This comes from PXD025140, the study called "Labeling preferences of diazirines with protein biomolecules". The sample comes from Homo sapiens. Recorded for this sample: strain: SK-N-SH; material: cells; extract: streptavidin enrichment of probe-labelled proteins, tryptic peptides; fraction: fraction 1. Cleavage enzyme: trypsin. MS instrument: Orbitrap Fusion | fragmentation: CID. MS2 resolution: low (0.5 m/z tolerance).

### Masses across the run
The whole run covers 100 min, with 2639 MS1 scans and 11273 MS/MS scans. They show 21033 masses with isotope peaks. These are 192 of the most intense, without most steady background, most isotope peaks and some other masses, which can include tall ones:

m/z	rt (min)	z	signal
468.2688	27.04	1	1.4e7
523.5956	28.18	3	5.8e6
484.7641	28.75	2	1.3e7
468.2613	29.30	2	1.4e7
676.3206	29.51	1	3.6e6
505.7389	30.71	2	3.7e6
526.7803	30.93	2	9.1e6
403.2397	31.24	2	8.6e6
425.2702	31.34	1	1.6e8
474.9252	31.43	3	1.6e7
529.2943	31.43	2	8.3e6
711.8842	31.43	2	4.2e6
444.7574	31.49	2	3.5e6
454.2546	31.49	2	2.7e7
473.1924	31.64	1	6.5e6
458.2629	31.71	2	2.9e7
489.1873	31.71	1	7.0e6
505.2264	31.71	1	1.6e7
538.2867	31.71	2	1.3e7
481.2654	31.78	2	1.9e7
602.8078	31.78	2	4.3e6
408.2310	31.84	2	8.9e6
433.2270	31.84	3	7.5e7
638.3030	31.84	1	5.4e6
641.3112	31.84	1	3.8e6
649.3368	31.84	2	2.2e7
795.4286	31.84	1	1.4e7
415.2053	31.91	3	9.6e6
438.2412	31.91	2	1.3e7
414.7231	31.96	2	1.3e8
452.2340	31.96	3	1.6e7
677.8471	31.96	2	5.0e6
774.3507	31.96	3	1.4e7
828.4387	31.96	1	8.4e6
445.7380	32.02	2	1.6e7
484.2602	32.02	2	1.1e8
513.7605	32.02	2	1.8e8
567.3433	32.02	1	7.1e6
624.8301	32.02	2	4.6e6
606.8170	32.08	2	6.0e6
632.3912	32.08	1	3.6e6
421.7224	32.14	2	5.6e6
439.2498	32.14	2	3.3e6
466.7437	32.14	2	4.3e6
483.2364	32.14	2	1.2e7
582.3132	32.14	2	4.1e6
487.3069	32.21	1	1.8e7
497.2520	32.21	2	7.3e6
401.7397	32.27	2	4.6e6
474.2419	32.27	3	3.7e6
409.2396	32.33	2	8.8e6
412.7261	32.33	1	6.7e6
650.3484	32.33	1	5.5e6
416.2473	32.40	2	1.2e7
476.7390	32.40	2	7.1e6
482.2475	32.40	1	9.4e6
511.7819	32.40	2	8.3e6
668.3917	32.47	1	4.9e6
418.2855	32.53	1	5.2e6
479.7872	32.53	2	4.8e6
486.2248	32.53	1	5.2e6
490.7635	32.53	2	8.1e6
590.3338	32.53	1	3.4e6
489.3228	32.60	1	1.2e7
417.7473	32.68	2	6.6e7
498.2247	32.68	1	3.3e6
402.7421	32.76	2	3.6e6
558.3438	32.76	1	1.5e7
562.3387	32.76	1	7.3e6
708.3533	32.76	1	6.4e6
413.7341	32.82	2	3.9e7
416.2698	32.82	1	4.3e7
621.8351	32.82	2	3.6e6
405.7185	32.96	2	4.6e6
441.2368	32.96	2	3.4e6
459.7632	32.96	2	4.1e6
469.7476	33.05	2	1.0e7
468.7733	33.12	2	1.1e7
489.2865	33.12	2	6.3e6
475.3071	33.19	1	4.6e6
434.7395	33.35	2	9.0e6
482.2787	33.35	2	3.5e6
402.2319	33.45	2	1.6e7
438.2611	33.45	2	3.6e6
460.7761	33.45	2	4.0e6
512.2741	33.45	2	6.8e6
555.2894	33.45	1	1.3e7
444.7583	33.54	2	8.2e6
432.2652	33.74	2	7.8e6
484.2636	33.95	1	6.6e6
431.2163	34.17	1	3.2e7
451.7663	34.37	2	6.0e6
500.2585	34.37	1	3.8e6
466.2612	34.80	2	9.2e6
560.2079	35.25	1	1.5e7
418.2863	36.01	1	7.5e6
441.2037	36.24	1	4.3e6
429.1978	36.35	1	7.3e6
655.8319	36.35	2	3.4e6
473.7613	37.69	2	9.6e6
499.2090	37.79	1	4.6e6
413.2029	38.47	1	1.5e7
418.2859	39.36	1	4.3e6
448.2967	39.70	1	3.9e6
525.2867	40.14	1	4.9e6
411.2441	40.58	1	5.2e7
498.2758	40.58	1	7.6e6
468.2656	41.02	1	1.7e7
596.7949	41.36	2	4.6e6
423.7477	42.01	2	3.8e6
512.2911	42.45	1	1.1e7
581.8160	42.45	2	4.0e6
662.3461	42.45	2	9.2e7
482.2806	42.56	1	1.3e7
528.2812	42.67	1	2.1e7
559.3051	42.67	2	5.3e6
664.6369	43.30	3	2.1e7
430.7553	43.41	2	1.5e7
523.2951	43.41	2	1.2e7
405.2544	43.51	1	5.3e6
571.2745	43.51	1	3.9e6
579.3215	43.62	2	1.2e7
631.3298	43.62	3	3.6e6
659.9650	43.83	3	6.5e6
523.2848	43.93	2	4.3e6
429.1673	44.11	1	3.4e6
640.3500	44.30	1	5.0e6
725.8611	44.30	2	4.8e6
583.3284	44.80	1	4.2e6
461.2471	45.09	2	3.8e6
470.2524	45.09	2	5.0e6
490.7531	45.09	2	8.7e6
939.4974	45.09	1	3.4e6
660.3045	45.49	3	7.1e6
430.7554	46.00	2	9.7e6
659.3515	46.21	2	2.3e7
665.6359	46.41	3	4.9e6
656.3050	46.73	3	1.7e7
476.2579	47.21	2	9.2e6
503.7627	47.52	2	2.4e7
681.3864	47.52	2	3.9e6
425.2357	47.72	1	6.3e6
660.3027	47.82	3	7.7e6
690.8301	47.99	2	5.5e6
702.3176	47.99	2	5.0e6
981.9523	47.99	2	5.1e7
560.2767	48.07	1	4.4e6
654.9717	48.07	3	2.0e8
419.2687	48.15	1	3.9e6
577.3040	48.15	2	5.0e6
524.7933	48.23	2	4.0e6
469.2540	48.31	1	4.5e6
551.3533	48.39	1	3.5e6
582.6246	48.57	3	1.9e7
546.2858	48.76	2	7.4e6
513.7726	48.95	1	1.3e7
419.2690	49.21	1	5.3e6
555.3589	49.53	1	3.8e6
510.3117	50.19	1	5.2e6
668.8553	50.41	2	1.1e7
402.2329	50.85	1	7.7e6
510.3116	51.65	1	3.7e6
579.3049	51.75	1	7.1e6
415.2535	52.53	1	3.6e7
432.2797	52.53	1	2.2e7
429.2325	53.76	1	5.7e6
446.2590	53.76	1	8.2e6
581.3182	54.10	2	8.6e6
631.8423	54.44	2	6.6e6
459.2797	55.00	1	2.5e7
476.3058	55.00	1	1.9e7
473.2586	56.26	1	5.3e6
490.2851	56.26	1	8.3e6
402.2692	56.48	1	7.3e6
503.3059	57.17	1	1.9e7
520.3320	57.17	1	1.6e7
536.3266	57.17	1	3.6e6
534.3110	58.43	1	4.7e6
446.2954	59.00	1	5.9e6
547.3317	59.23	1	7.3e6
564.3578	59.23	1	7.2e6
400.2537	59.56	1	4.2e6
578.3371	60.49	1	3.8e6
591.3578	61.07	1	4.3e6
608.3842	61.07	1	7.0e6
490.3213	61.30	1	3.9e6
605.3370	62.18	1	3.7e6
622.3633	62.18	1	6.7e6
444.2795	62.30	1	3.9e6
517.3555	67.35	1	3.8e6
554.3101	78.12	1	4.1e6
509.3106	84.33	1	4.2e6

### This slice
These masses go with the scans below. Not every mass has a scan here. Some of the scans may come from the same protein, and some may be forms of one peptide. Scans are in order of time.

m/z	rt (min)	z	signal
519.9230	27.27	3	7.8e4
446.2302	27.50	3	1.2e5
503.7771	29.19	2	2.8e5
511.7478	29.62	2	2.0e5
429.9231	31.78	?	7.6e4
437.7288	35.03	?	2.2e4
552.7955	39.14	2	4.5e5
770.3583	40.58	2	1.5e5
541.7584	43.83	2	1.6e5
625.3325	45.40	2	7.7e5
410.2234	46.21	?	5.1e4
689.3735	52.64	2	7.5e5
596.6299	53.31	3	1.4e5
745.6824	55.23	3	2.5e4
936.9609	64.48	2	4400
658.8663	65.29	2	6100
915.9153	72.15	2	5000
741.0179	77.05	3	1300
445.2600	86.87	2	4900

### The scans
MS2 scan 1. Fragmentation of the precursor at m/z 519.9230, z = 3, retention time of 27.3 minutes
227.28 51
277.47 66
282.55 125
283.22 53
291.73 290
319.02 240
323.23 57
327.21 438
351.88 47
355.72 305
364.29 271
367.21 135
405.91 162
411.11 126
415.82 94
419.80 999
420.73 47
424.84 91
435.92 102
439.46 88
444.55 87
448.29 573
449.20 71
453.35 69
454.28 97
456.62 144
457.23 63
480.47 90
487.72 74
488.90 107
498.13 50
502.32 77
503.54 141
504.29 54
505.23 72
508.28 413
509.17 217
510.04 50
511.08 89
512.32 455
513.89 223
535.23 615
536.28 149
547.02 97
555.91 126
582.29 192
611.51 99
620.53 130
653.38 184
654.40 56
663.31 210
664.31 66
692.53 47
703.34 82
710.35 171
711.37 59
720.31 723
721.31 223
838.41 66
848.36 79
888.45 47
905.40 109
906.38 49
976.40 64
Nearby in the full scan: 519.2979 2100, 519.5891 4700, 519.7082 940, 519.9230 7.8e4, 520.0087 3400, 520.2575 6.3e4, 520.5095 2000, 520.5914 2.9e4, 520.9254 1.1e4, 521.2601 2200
Top candidate: (+229.16)-HSQAGQGQSEGSR
Confidence: 0.99
Other possibilities: none
From: Filaggrin (FLG, P20930), a common contaminant
Marked peaks: 419.80 (b6 2+); 720.31 (y7); 535.23 (y5); 448.29 (y4 or b7 2+); 512.32 (b8 2+); 327.21 (b4 2+); 355.72 (b5 2+); 291.73 (b3 2+); 319.02 (y3); 721.31 (y7 iso1); 513.89 (prec-H2O 3+); 663.31 (y6); 582.29 (b3); 653.38 (b4); 710.35 (b5); 536.28 (y5 iso1); 367.21 (b1); 620.53 (b10 2+); 555.91 (b9 2+); 905.40 (y9); 488.90 (y10 2+); 611.51 (b10-H2O 2+); 454.28 (b2); 415.82 (y8-H2O 2+); 424.84 (y8 2+); 439.46 (b7-H2O 2+); 848.36 (y8); 453.35 (y9 2+); 838.41 (b6); 664.31 (y6 iso1); 976.40 (y10); 711.37 (b5 iso1); 323.23 (y6-H2O 2+); 654.40 (b4 iso1); 906.38 (y9 iso1)

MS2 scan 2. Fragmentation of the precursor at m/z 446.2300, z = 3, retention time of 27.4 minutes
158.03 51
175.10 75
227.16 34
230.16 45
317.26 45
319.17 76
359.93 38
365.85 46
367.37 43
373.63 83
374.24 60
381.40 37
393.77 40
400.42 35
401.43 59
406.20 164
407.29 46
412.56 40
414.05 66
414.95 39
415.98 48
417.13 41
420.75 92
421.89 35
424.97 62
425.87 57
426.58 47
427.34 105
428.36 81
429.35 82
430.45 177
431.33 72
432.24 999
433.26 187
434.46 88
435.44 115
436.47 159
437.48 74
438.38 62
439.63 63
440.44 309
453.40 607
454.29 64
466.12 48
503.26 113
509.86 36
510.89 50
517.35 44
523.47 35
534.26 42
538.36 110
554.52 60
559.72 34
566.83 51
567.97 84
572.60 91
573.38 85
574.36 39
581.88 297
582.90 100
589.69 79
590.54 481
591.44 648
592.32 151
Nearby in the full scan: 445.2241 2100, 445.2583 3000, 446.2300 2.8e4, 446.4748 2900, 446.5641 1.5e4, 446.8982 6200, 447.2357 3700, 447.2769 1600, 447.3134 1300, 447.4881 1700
Top candidate: (+229.16)-SDASRGQSGSR
Confidence: 0.99
Other possibilities: none
From: Filaggrin (FLG, P20930), a common contaminant
Marked peaks: 432.24 (b2); 591.44 (y6); 453.40 (y9 2+); 440.44 (prec-H2O 3+); 581.88 (b10 2+); 433.26 (b2 iso1); 406.20 (y4); 592.32 (y6 iso1); 503.26 (b3); 538.36 (b9 2+); 373.63 (b5 2+); 319.17 (y3); 175.10 (y1); 407.29 (y4 iso1); 317.26 (b1); 534.26 (y5)

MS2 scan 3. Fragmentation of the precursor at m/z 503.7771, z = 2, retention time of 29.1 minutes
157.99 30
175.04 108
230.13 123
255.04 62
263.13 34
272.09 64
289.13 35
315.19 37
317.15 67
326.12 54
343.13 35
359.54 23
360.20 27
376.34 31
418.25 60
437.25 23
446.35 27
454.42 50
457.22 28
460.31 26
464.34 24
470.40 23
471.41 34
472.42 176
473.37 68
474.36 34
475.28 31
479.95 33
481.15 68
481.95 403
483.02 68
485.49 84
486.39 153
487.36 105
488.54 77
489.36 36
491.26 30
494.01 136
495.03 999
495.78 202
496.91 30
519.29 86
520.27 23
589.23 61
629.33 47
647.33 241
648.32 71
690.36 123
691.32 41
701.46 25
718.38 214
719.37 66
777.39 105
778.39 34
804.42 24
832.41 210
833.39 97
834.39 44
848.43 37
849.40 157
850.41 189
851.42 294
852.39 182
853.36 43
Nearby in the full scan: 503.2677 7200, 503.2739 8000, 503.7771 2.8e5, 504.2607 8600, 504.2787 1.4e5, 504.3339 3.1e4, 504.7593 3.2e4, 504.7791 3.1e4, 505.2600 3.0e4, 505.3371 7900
Top candidate: (+229.16)-STTQANR
Confidence: 0.99
Other possibilities: none
From: General transcription factor II-I (GTF2I, P78347)
Marked peaks: 495.03 (prec-H2O 2+); 647.33 (b4); 718.38 (b5); 832.41 (b6); 690.36 (y6); 175.04 (y1); 833.39 (b6 iso1); 519.29 (b3); 648.32 (b4 iso1); 317.15 (b1); 719.37 (b5 iso1); 272.09 (y2-NH3); 589.23 (y5); 418.25 (b2); 629.33 (b4-H2O); 691.32 (y6 iso1); 343.13 (y3-NH3); 491.26 (a3); 360.20 (y3); 804.42 (a6); 520.27 (b3 iso1)

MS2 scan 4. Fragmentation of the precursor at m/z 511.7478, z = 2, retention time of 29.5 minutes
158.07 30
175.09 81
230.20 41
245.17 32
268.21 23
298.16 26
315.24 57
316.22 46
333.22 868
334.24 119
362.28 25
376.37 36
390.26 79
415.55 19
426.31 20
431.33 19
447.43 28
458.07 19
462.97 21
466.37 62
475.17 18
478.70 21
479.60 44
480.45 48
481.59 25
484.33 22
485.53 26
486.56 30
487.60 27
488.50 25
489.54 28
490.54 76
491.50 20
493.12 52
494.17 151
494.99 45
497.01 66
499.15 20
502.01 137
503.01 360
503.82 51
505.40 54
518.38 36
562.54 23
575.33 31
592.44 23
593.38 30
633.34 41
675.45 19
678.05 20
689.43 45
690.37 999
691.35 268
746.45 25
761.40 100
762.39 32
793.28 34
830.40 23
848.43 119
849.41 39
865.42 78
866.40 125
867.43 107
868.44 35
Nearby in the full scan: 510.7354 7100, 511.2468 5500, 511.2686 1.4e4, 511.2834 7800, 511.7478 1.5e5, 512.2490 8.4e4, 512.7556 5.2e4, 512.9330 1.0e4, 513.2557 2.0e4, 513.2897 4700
Top candidate: (+229.16)-C(+57.02)QGDASR
Confidence: 0.99
Other possibilities: none
From: Golgi apparatus protein 1 (GLG1, Q92896)
Marked peaks: 690.37 (b4); 333.22 (y3); 503.01 (prec-H2O 2+); 691.35 (b4 iso1); 848.43 (b6); 761.40 (b5); 175.09 (y1); 390.26 (b1); 315.24 (y3-H2O); 633.34 (y6); 849.41 (b6 iso1); 518.38 (b2); 762.39 (b5 iso1); 245.17 (y2-NH3); 575.33 (b3); 362.28 (a1); 830.40 (b6-H2O)

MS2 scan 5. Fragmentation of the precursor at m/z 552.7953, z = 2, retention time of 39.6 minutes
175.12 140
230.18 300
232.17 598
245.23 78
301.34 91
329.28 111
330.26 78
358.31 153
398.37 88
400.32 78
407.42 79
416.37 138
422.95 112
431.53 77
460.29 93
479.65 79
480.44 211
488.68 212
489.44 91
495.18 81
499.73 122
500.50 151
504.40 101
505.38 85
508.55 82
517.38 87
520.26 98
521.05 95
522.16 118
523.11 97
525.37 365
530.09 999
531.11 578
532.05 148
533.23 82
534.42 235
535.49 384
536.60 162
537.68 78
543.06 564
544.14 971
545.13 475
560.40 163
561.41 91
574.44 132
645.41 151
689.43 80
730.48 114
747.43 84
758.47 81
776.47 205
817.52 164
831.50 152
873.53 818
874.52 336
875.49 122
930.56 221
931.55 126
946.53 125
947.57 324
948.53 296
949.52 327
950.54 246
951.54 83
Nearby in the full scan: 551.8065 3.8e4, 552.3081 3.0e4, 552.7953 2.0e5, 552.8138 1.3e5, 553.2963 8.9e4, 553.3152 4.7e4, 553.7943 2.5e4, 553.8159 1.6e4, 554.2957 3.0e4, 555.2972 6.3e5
Top candidate: (+229.16)-DSQEALGR
Confidence: 0.50
Other possibilities: (+229.16)-QGTEIDGR (prob. 0.10)
More than one sequence is compatible with the scan.
From: Biotin--protein ligase (HLCS, P50747), if the peptide is right
Marked peaks for the first candidate: 544.14 (prec-H2O 2+); 873.53 (b6); 232.17 (y2); 874.52 (b6 iso1); 930.56 (b7); 560.40 (b3); 175.12 (y1); 416.37 (y4); 931.55 (b7 iso1); 689.43 (b4)

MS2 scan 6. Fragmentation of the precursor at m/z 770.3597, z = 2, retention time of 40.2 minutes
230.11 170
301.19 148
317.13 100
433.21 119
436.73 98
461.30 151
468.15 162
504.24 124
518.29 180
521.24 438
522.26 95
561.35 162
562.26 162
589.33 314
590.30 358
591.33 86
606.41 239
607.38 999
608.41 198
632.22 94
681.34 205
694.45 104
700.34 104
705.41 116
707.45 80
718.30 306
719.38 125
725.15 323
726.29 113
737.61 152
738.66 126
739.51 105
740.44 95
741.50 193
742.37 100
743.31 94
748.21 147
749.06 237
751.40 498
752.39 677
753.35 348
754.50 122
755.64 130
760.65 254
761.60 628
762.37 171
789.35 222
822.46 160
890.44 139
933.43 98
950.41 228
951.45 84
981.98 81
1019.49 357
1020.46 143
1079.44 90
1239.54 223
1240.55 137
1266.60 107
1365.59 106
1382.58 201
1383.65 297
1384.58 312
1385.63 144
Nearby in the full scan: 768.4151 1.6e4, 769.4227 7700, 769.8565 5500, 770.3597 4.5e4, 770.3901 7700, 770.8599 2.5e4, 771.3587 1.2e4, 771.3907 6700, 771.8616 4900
Top candidate: (+229.16)-AC(+57.02)EQATEC(+57.02)SVR
Confidence: 0.99
Other possibilities: none
From: Cation-independent mannose-6-phosphate receptor (IGF2R, P11717)
Marked peaks: 761.60 (prec-H2O 2+); 751.40 (y6); 521.24 (y4); 590.30 (b3); 1019.49 (b7); 718.30 (b4); 950.41 (y8); 1239.54 (y10); 789.35 (b5); 562.26 (a3); 822.46 (y7); 461.30 (b2); 301.19 (b1); 1020.46 (b7 iso1); 890.44 (b6); 1240.55 (y10 iso1); 719.38 (b4 iso1); 504.24 (y4-NH3); 433.21 (a2); 1266.60 (b9); 1365.59 (b10); 700.34 (b4-H2O); 933.43 (y8-NH3); 522.26 (y4 iso1); 1079.44 (y9); 591.33 (b3 iso1); 951.45 (y8 iso1)

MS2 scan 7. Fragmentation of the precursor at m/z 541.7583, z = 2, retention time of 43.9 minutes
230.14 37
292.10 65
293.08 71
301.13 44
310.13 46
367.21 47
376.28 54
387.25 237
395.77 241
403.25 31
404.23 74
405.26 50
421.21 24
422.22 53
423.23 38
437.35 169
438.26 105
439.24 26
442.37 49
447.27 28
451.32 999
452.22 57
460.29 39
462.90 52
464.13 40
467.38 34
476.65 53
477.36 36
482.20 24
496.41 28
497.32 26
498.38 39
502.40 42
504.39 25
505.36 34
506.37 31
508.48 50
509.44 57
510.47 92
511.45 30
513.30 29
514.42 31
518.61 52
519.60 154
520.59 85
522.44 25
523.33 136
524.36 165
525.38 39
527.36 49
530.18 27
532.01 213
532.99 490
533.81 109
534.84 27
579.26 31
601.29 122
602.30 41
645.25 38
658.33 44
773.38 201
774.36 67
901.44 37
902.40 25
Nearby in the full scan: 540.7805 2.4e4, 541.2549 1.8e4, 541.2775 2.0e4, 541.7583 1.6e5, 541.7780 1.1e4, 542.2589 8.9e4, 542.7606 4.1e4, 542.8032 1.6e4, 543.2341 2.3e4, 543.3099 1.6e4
Top candidate: (+229.16)-HAYGDQY
Confidence: 0.99
Other possibilities: none
From: Isocitrate dehydrogenase [NADP] cytoplasmic (IDH1, O75874)
Marked peaks: 451.32 (b6 2+); 532.99 (prec-H2O 2+); 387.25 (b5 2+); 773.38 (b5); 601.29 (b3); 293.08 (y2-NH3); 774.36 (b5 iso1); 292.10 (y2-H2O); 367.21 (b1); 310.13 (y2); 658.33 (b4); 602.30 (b3 iso1); 645.25 (y5); 901.44 (b6); 902.40 (b6 iso1); 482.20 (y4)

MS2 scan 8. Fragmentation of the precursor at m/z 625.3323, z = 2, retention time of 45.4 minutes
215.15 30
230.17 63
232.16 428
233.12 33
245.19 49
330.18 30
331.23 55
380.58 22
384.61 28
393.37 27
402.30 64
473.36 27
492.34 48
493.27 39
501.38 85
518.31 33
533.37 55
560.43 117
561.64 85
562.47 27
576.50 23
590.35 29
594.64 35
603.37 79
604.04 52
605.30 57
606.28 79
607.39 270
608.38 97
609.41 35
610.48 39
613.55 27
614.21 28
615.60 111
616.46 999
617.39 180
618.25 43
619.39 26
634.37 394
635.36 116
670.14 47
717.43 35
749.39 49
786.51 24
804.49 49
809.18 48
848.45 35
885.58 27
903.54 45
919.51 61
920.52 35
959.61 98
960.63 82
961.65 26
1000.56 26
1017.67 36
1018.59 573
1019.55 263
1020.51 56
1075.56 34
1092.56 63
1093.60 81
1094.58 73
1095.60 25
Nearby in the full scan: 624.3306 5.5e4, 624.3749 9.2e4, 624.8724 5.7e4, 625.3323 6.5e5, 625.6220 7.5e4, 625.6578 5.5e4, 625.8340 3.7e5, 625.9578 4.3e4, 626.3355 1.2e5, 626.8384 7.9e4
Top candidate: (+229.16)-TAVDTSVDGR
Confidence: 0.99
Other possibilities: none
From: Cation-independent mannose-6-phosphate receptor (IGF2R, P11717)
Marked peaks: 1018.59 (b8); 232.16 (y2); 634.37 (y6); 1019.55 (b8 iso1); 635.36 (y6 iso1); 501.38 (b3); 402.30 (b2); 919.51 (y9); 533.37 (y5); 331.23 (b1); 749.39 (y7); 804.49 (b6); 903.54 (b7); 920.52 (y9 iso1); 848.45 (y8); 717.43 (b5); 1075.56 (b9); 215.15 (y2-NH3); 330.18 (y3-NH3); 885.58 (b7-H2O); 473.36 (a3); 1000.56 (b8-H2O); 786.51 (b6-H2O)

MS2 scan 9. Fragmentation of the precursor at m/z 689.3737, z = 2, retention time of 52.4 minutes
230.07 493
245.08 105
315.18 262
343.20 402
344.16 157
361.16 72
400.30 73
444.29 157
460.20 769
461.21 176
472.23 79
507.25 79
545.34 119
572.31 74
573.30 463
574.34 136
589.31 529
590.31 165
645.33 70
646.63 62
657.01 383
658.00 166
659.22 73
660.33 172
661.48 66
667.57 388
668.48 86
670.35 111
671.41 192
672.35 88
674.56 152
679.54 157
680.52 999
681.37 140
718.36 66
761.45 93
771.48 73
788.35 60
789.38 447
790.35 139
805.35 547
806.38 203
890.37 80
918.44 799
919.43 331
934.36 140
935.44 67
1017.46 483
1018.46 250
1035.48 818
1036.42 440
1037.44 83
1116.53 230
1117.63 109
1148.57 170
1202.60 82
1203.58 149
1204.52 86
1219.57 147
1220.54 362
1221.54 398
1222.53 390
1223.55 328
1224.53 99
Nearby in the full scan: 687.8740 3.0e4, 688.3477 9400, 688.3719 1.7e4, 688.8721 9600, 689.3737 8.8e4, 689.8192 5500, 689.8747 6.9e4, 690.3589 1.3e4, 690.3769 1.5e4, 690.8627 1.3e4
Top candidate: (+229.16)-ITESEEVVSR
Confidence: 0.99
Other possibilities: none
From: Prelamin-A/C (LMNA, P02545)
Marked peaks: 680.52 (prec-H2O 2+); 1035.48 (y9); 918.44 (b6); 460.20 (y4); 805.35 (y7); 589.31 (y5); 1017.46 (b7); 573.30 (b3); 789.38 (b5); 1036.42 (y9 iso1); 343.20 (b1); 919.43 (b6 iso1); 315.18 (a1); 1116.53 (b8); 806.38 (y7 iso1); 461.21 (y4 iso1); 660.33 (b4); 590.31 (y5 iso1); 444.29 (b2); 1203.58 (b9); 934.36 (y8); 790.35 (b5 iso1); 574.34 (b3 iso1); 545.34 (a3); 1117.63 (b8 iso1); 245.08 (y2-NH3); 1204.52 (b9 iso1); 572.31 (y5-NH3); 771.48 (b5-H2O); 361.16 (y3); 935.44 (y8 iso1); 661.48 (b4 iso1); 718.36 (y6); 788.35 (y7-NH3)

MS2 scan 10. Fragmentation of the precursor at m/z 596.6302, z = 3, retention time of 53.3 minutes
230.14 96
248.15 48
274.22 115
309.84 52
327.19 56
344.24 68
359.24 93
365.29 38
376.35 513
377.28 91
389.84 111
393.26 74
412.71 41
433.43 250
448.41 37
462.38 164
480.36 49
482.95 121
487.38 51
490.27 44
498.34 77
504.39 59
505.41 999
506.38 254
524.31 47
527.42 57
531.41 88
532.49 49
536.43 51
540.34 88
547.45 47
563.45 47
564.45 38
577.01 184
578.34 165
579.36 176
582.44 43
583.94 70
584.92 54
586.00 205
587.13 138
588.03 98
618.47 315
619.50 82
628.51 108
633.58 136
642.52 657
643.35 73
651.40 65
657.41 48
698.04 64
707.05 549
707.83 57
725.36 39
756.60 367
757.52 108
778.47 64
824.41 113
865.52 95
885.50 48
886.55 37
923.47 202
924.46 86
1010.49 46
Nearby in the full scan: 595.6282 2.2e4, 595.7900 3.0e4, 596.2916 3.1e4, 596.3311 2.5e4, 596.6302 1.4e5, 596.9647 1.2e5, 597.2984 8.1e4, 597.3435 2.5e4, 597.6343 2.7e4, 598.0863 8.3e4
Top candidate: DAHSQGEVVSC(+57.02)LEK(+229.16)
Confidence: 0.99
Other possibilities: none
From: Golgi apparatus protein 1 (GLG1, Q92896)
Marked peaks: 505.41 (y2); 642.52 (b12 2+); 707.05 (b13 2+); 376.35 (y1); 618.47 (y3); 506.38 (y2 iso1); 433.43 (y5 2+); 586.00 (b11 2+); 923.47 (b9); 577.01 (b11-H2O 2+); 579.36 (b6-NH3); 578.34 (b6-H2O); 462.38 (b9 2+); 633.58 (b12-H2O 2+); 482.95 (y6 2+); 824.41 (b8); 389.84 (y4 2+); 865.52 (y5); 359.24 (y1-NH3); 377.28 (y1 iso1); 924.46 (b9 iso1); 619.50 (y3 iso1); 393.26 (b4-H2O); 778.47 (y4); 309.84 (y3 2+); 487.38 (y2-H2O); 1010.49 (b10); 412.71 (b8 2+); 725.36 (b7)

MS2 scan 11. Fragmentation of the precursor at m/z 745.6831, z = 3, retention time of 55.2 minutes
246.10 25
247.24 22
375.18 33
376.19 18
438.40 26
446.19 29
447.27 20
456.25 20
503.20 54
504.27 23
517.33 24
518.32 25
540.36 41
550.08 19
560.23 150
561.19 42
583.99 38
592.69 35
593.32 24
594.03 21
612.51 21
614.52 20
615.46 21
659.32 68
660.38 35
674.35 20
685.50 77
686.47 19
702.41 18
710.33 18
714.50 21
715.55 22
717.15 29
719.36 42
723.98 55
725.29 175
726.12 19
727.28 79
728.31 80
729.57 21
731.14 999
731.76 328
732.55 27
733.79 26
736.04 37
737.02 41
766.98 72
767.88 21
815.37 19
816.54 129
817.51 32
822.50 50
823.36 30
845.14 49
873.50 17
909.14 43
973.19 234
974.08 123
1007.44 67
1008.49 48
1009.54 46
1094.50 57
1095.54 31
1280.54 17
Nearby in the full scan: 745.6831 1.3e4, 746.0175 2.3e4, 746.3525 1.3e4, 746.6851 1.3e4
Top candidate: (+229.16)-EEQNGEDEDGGWRLAGSR at M+1
Confidence: 0.35
Other possibilities: none
From: GRB10-interacting GYF protein 2 (GIGYF2, Q6Y7W6), if the peptide is right
Marked peaks: 659.32 (y6); 503.20 (y5); 660.38 (y6 iso1); 504.27 (y5 iso1)

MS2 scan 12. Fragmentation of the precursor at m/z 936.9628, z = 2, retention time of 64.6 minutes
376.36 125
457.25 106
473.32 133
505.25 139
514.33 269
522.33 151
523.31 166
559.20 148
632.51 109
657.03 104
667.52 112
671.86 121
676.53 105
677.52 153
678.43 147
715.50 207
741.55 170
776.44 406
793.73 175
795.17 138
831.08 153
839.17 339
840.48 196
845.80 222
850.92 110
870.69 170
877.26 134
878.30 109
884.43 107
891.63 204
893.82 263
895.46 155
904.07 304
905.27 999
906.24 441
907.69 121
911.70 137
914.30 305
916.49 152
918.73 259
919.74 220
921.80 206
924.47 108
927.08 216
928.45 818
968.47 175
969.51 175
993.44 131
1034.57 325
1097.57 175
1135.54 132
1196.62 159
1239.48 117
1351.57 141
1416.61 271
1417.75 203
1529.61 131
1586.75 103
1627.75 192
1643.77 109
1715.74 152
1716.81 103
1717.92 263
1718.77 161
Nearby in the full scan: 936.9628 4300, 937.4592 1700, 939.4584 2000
Top candidate: (+229.16)-GGLGYVEETSEFEAR
Confidence: 0.99
Other possibilities: none
From: Tyrosine-protein kinase BAZ1B (BAZ1B, Q9UIG0)
Marked peaks: 776.44 (b6); 1034.57 (b8); 1416.61 (y12); 514.33 (b4); 1417.75 (y12 iso1); 1627.75 (b13); 968.47 (y8); 1097.57 (y9); 1196.62 (y10); 677.52 (b5); 522.33 (y4); 1351.57 (b11); 505.25 (y4-NH3); 1135.54 (b9); 1529.61 (y13); 457.25 (b3); 1586.75 (y14)

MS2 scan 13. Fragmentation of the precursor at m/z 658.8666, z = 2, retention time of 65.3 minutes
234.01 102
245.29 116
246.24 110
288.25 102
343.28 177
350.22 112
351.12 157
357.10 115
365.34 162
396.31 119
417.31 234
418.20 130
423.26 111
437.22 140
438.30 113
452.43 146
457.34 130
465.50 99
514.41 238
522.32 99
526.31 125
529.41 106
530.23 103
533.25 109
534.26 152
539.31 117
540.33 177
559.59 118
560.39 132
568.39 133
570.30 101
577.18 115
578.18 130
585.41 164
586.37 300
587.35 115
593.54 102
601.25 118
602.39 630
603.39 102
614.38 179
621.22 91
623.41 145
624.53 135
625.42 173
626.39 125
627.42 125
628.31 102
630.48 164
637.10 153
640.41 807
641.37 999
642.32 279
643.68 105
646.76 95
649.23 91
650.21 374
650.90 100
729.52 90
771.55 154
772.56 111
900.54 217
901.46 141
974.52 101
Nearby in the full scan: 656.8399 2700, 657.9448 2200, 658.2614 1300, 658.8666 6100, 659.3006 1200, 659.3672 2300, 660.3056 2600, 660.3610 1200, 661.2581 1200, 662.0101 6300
Top candidate: (+229.16)-LLEGEEERL
Confidence: 0.99
Other possibilities: none
From: Prelamin-A/C (LMNA, P02545) (or a close relative)
Marked peaks: 650.21 (prec-H2O 2+); 417.31 (y3); 900.54 (b6); 343.28 (b1); 585.41 (b3); 771.55 (b5); 901.46 (b6 iso1); 288.25 (y2); 974.52 (y8)

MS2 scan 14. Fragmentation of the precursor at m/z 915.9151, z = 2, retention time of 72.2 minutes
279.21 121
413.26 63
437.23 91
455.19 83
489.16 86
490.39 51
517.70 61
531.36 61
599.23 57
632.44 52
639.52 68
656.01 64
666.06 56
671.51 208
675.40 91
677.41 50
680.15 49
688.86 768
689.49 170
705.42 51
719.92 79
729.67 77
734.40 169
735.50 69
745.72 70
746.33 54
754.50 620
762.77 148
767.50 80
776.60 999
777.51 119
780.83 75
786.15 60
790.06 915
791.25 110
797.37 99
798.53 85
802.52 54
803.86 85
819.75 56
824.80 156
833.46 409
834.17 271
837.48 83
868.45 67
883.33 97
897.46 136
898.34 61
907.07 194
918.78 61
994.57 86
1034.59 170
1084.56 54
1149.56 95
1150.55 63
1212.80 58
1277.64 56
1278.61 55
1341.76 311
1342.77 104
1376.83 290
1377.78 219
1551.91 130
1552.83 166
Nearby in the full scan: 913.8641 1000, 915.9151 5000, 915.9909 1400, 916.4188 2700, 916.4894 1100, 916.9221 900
Top candidate: (+229.16)-ETADTDTADQVMASF
Confidence: 0.90
Other possibilities: none
From: Alpha-actinin-1 (ACTN1, P12814)
Marked peaks: 1376.83 (b11); 1377.78 (b11 iso1); 907.07 (prec-H2O 2+); 1034.59 (b8); 797.37 (y7); 1149.56 (b9); 437.23 (y4-H2O); 455.19 (y4); 868.45 (y8); 1150.55 (b9 iso1); 531.36 (b3); 1277.64 (b10); 1278.61 (b10 iso1); 1084.56 (y10)

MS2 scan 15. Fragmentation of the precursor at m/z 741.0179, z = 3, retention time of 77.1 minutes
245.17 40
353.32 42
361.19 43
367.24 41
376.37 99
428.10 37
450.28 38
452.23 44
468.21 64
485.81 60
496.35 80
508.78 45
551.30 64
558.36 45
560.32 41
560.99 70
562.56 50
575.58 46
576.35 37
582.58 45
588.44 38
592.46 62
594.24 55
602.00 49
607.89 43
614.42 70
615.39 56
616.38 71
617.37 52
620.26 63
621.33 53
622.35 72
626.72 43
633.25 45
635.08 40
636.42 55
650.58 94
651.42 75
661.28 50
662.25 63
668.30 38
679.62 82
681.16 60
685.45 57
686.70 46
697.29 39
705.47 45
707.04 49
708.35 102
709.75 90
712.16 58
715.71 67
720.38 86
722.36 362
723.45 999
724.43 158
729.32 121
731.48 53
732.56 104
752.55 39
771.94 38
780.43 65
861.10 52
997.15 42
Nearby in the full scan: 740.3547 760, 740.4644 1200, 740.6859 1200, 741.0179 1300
Top candidate: no peptide assigned

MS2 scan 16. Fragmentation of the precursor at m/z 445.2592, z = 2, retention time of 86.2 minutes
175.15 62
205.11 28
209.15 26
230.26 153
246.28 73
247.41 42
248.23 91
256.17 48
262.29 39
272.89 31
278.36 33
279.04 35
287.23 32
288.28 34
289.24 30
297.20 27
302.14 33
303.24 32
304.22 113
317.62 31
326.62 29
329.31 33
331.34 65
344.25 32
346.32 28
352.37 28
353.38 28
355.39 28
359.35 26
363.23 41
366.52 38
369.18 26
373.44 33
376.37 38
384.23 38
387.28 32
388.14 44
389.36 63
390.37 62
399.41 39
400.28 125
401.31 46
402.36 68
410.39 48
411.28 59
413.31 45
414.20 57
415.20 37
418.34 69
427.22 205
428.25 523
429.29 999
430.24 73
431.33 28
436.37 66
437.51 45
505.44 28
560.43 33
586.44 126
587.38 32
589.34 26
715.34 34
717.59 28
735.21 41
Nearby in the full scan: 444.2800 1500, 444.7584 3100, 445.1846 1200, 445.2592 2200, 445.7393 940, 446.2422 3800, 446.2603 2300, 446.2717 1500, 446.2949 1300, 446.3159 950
Top candidate: no reliable match

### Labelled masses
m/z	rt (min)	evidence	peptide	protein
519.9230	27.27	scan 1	(+229.16)-HSQAGQGQSEGSR	FLG, a contaminant
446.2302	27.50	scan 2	(+229.16)-SDASRGQSGSR	FLG, a contaminant
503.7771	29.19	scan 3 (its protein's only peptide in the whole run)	(+229.16)-STTQANR	GTF2I (rests on one peptide)
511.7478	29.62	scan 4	(+229.16)-C(+57.02)QGDASR	GLG1
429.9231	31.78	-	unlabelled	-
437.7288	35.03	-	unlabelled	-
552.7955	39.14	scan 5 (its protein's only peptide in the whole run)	(+229.16)-DSQEALGR (uncertain)	HLCS, if the peptide is right (rests on one peptide)
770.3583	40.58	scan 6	(+229.16)-AC(+57.02)EQATEC(+57.02)SVR	IGF2R
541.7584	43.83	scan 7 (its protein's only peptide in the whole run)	(+229.16)-HAYGDQY	IDH1 (rests on one peptide)
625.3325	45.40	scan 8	(+229.16)-TAVDTSVDGR	IGF2R
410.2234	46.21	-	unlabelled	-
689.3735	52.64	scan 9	(+229.16)-ITESEEVVSR	LMNA
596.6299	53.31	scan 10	DAHSQGEVVSC(+57.02)LEK(+229.16)	GLG1
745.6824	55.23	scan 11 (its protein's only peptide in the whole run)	(+229.16)-EEQNGEDEDGGWRLAGSR at M+1 (only a guess)	GIGYF2, if the peptide is right (rests on one peptide)
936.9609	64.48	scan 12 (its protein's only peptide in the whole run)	(+229.16)-GGLGYVEETSEFEAR	BAZ1B (rests on one peptide)
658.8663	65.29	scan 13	(+229.16)-LLEGEEERL	LMNA (or a close relative)
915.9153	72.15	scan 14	(+229.16)-ETADTDTADQVMASF	ACTN1
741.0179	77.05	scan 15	unlabelled	-
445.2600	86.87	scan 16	unlabelled	-

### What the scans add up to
- Scans 1 and 2: 2 peptides of Filaggrin (FLG, P20930), a common contaminant. These scans cover residues 880-890 and 925-937 of its 4061 residues.
- Scans 4 and 10: 2 peptides of Golgi apparatus protein 1 (GLG1, Q92896). These scans cover residues 259-272 and 567-573 of its 1179 residues.
- Scans 6 and 8: 2 peptides of Cation-independent mannose-6-phosphate receptor (IGF2R, P11717). These scans cover residues 1107-1116 and 1645-1655 of its 2491 residues.
- Scans 9 and 13: 2 peptides of Prelamin-A/C (LMNA, P02545). These scans cover residues 63-72 and 379-387 of its 664 residues. 1 of the peptides could also come from a close relative.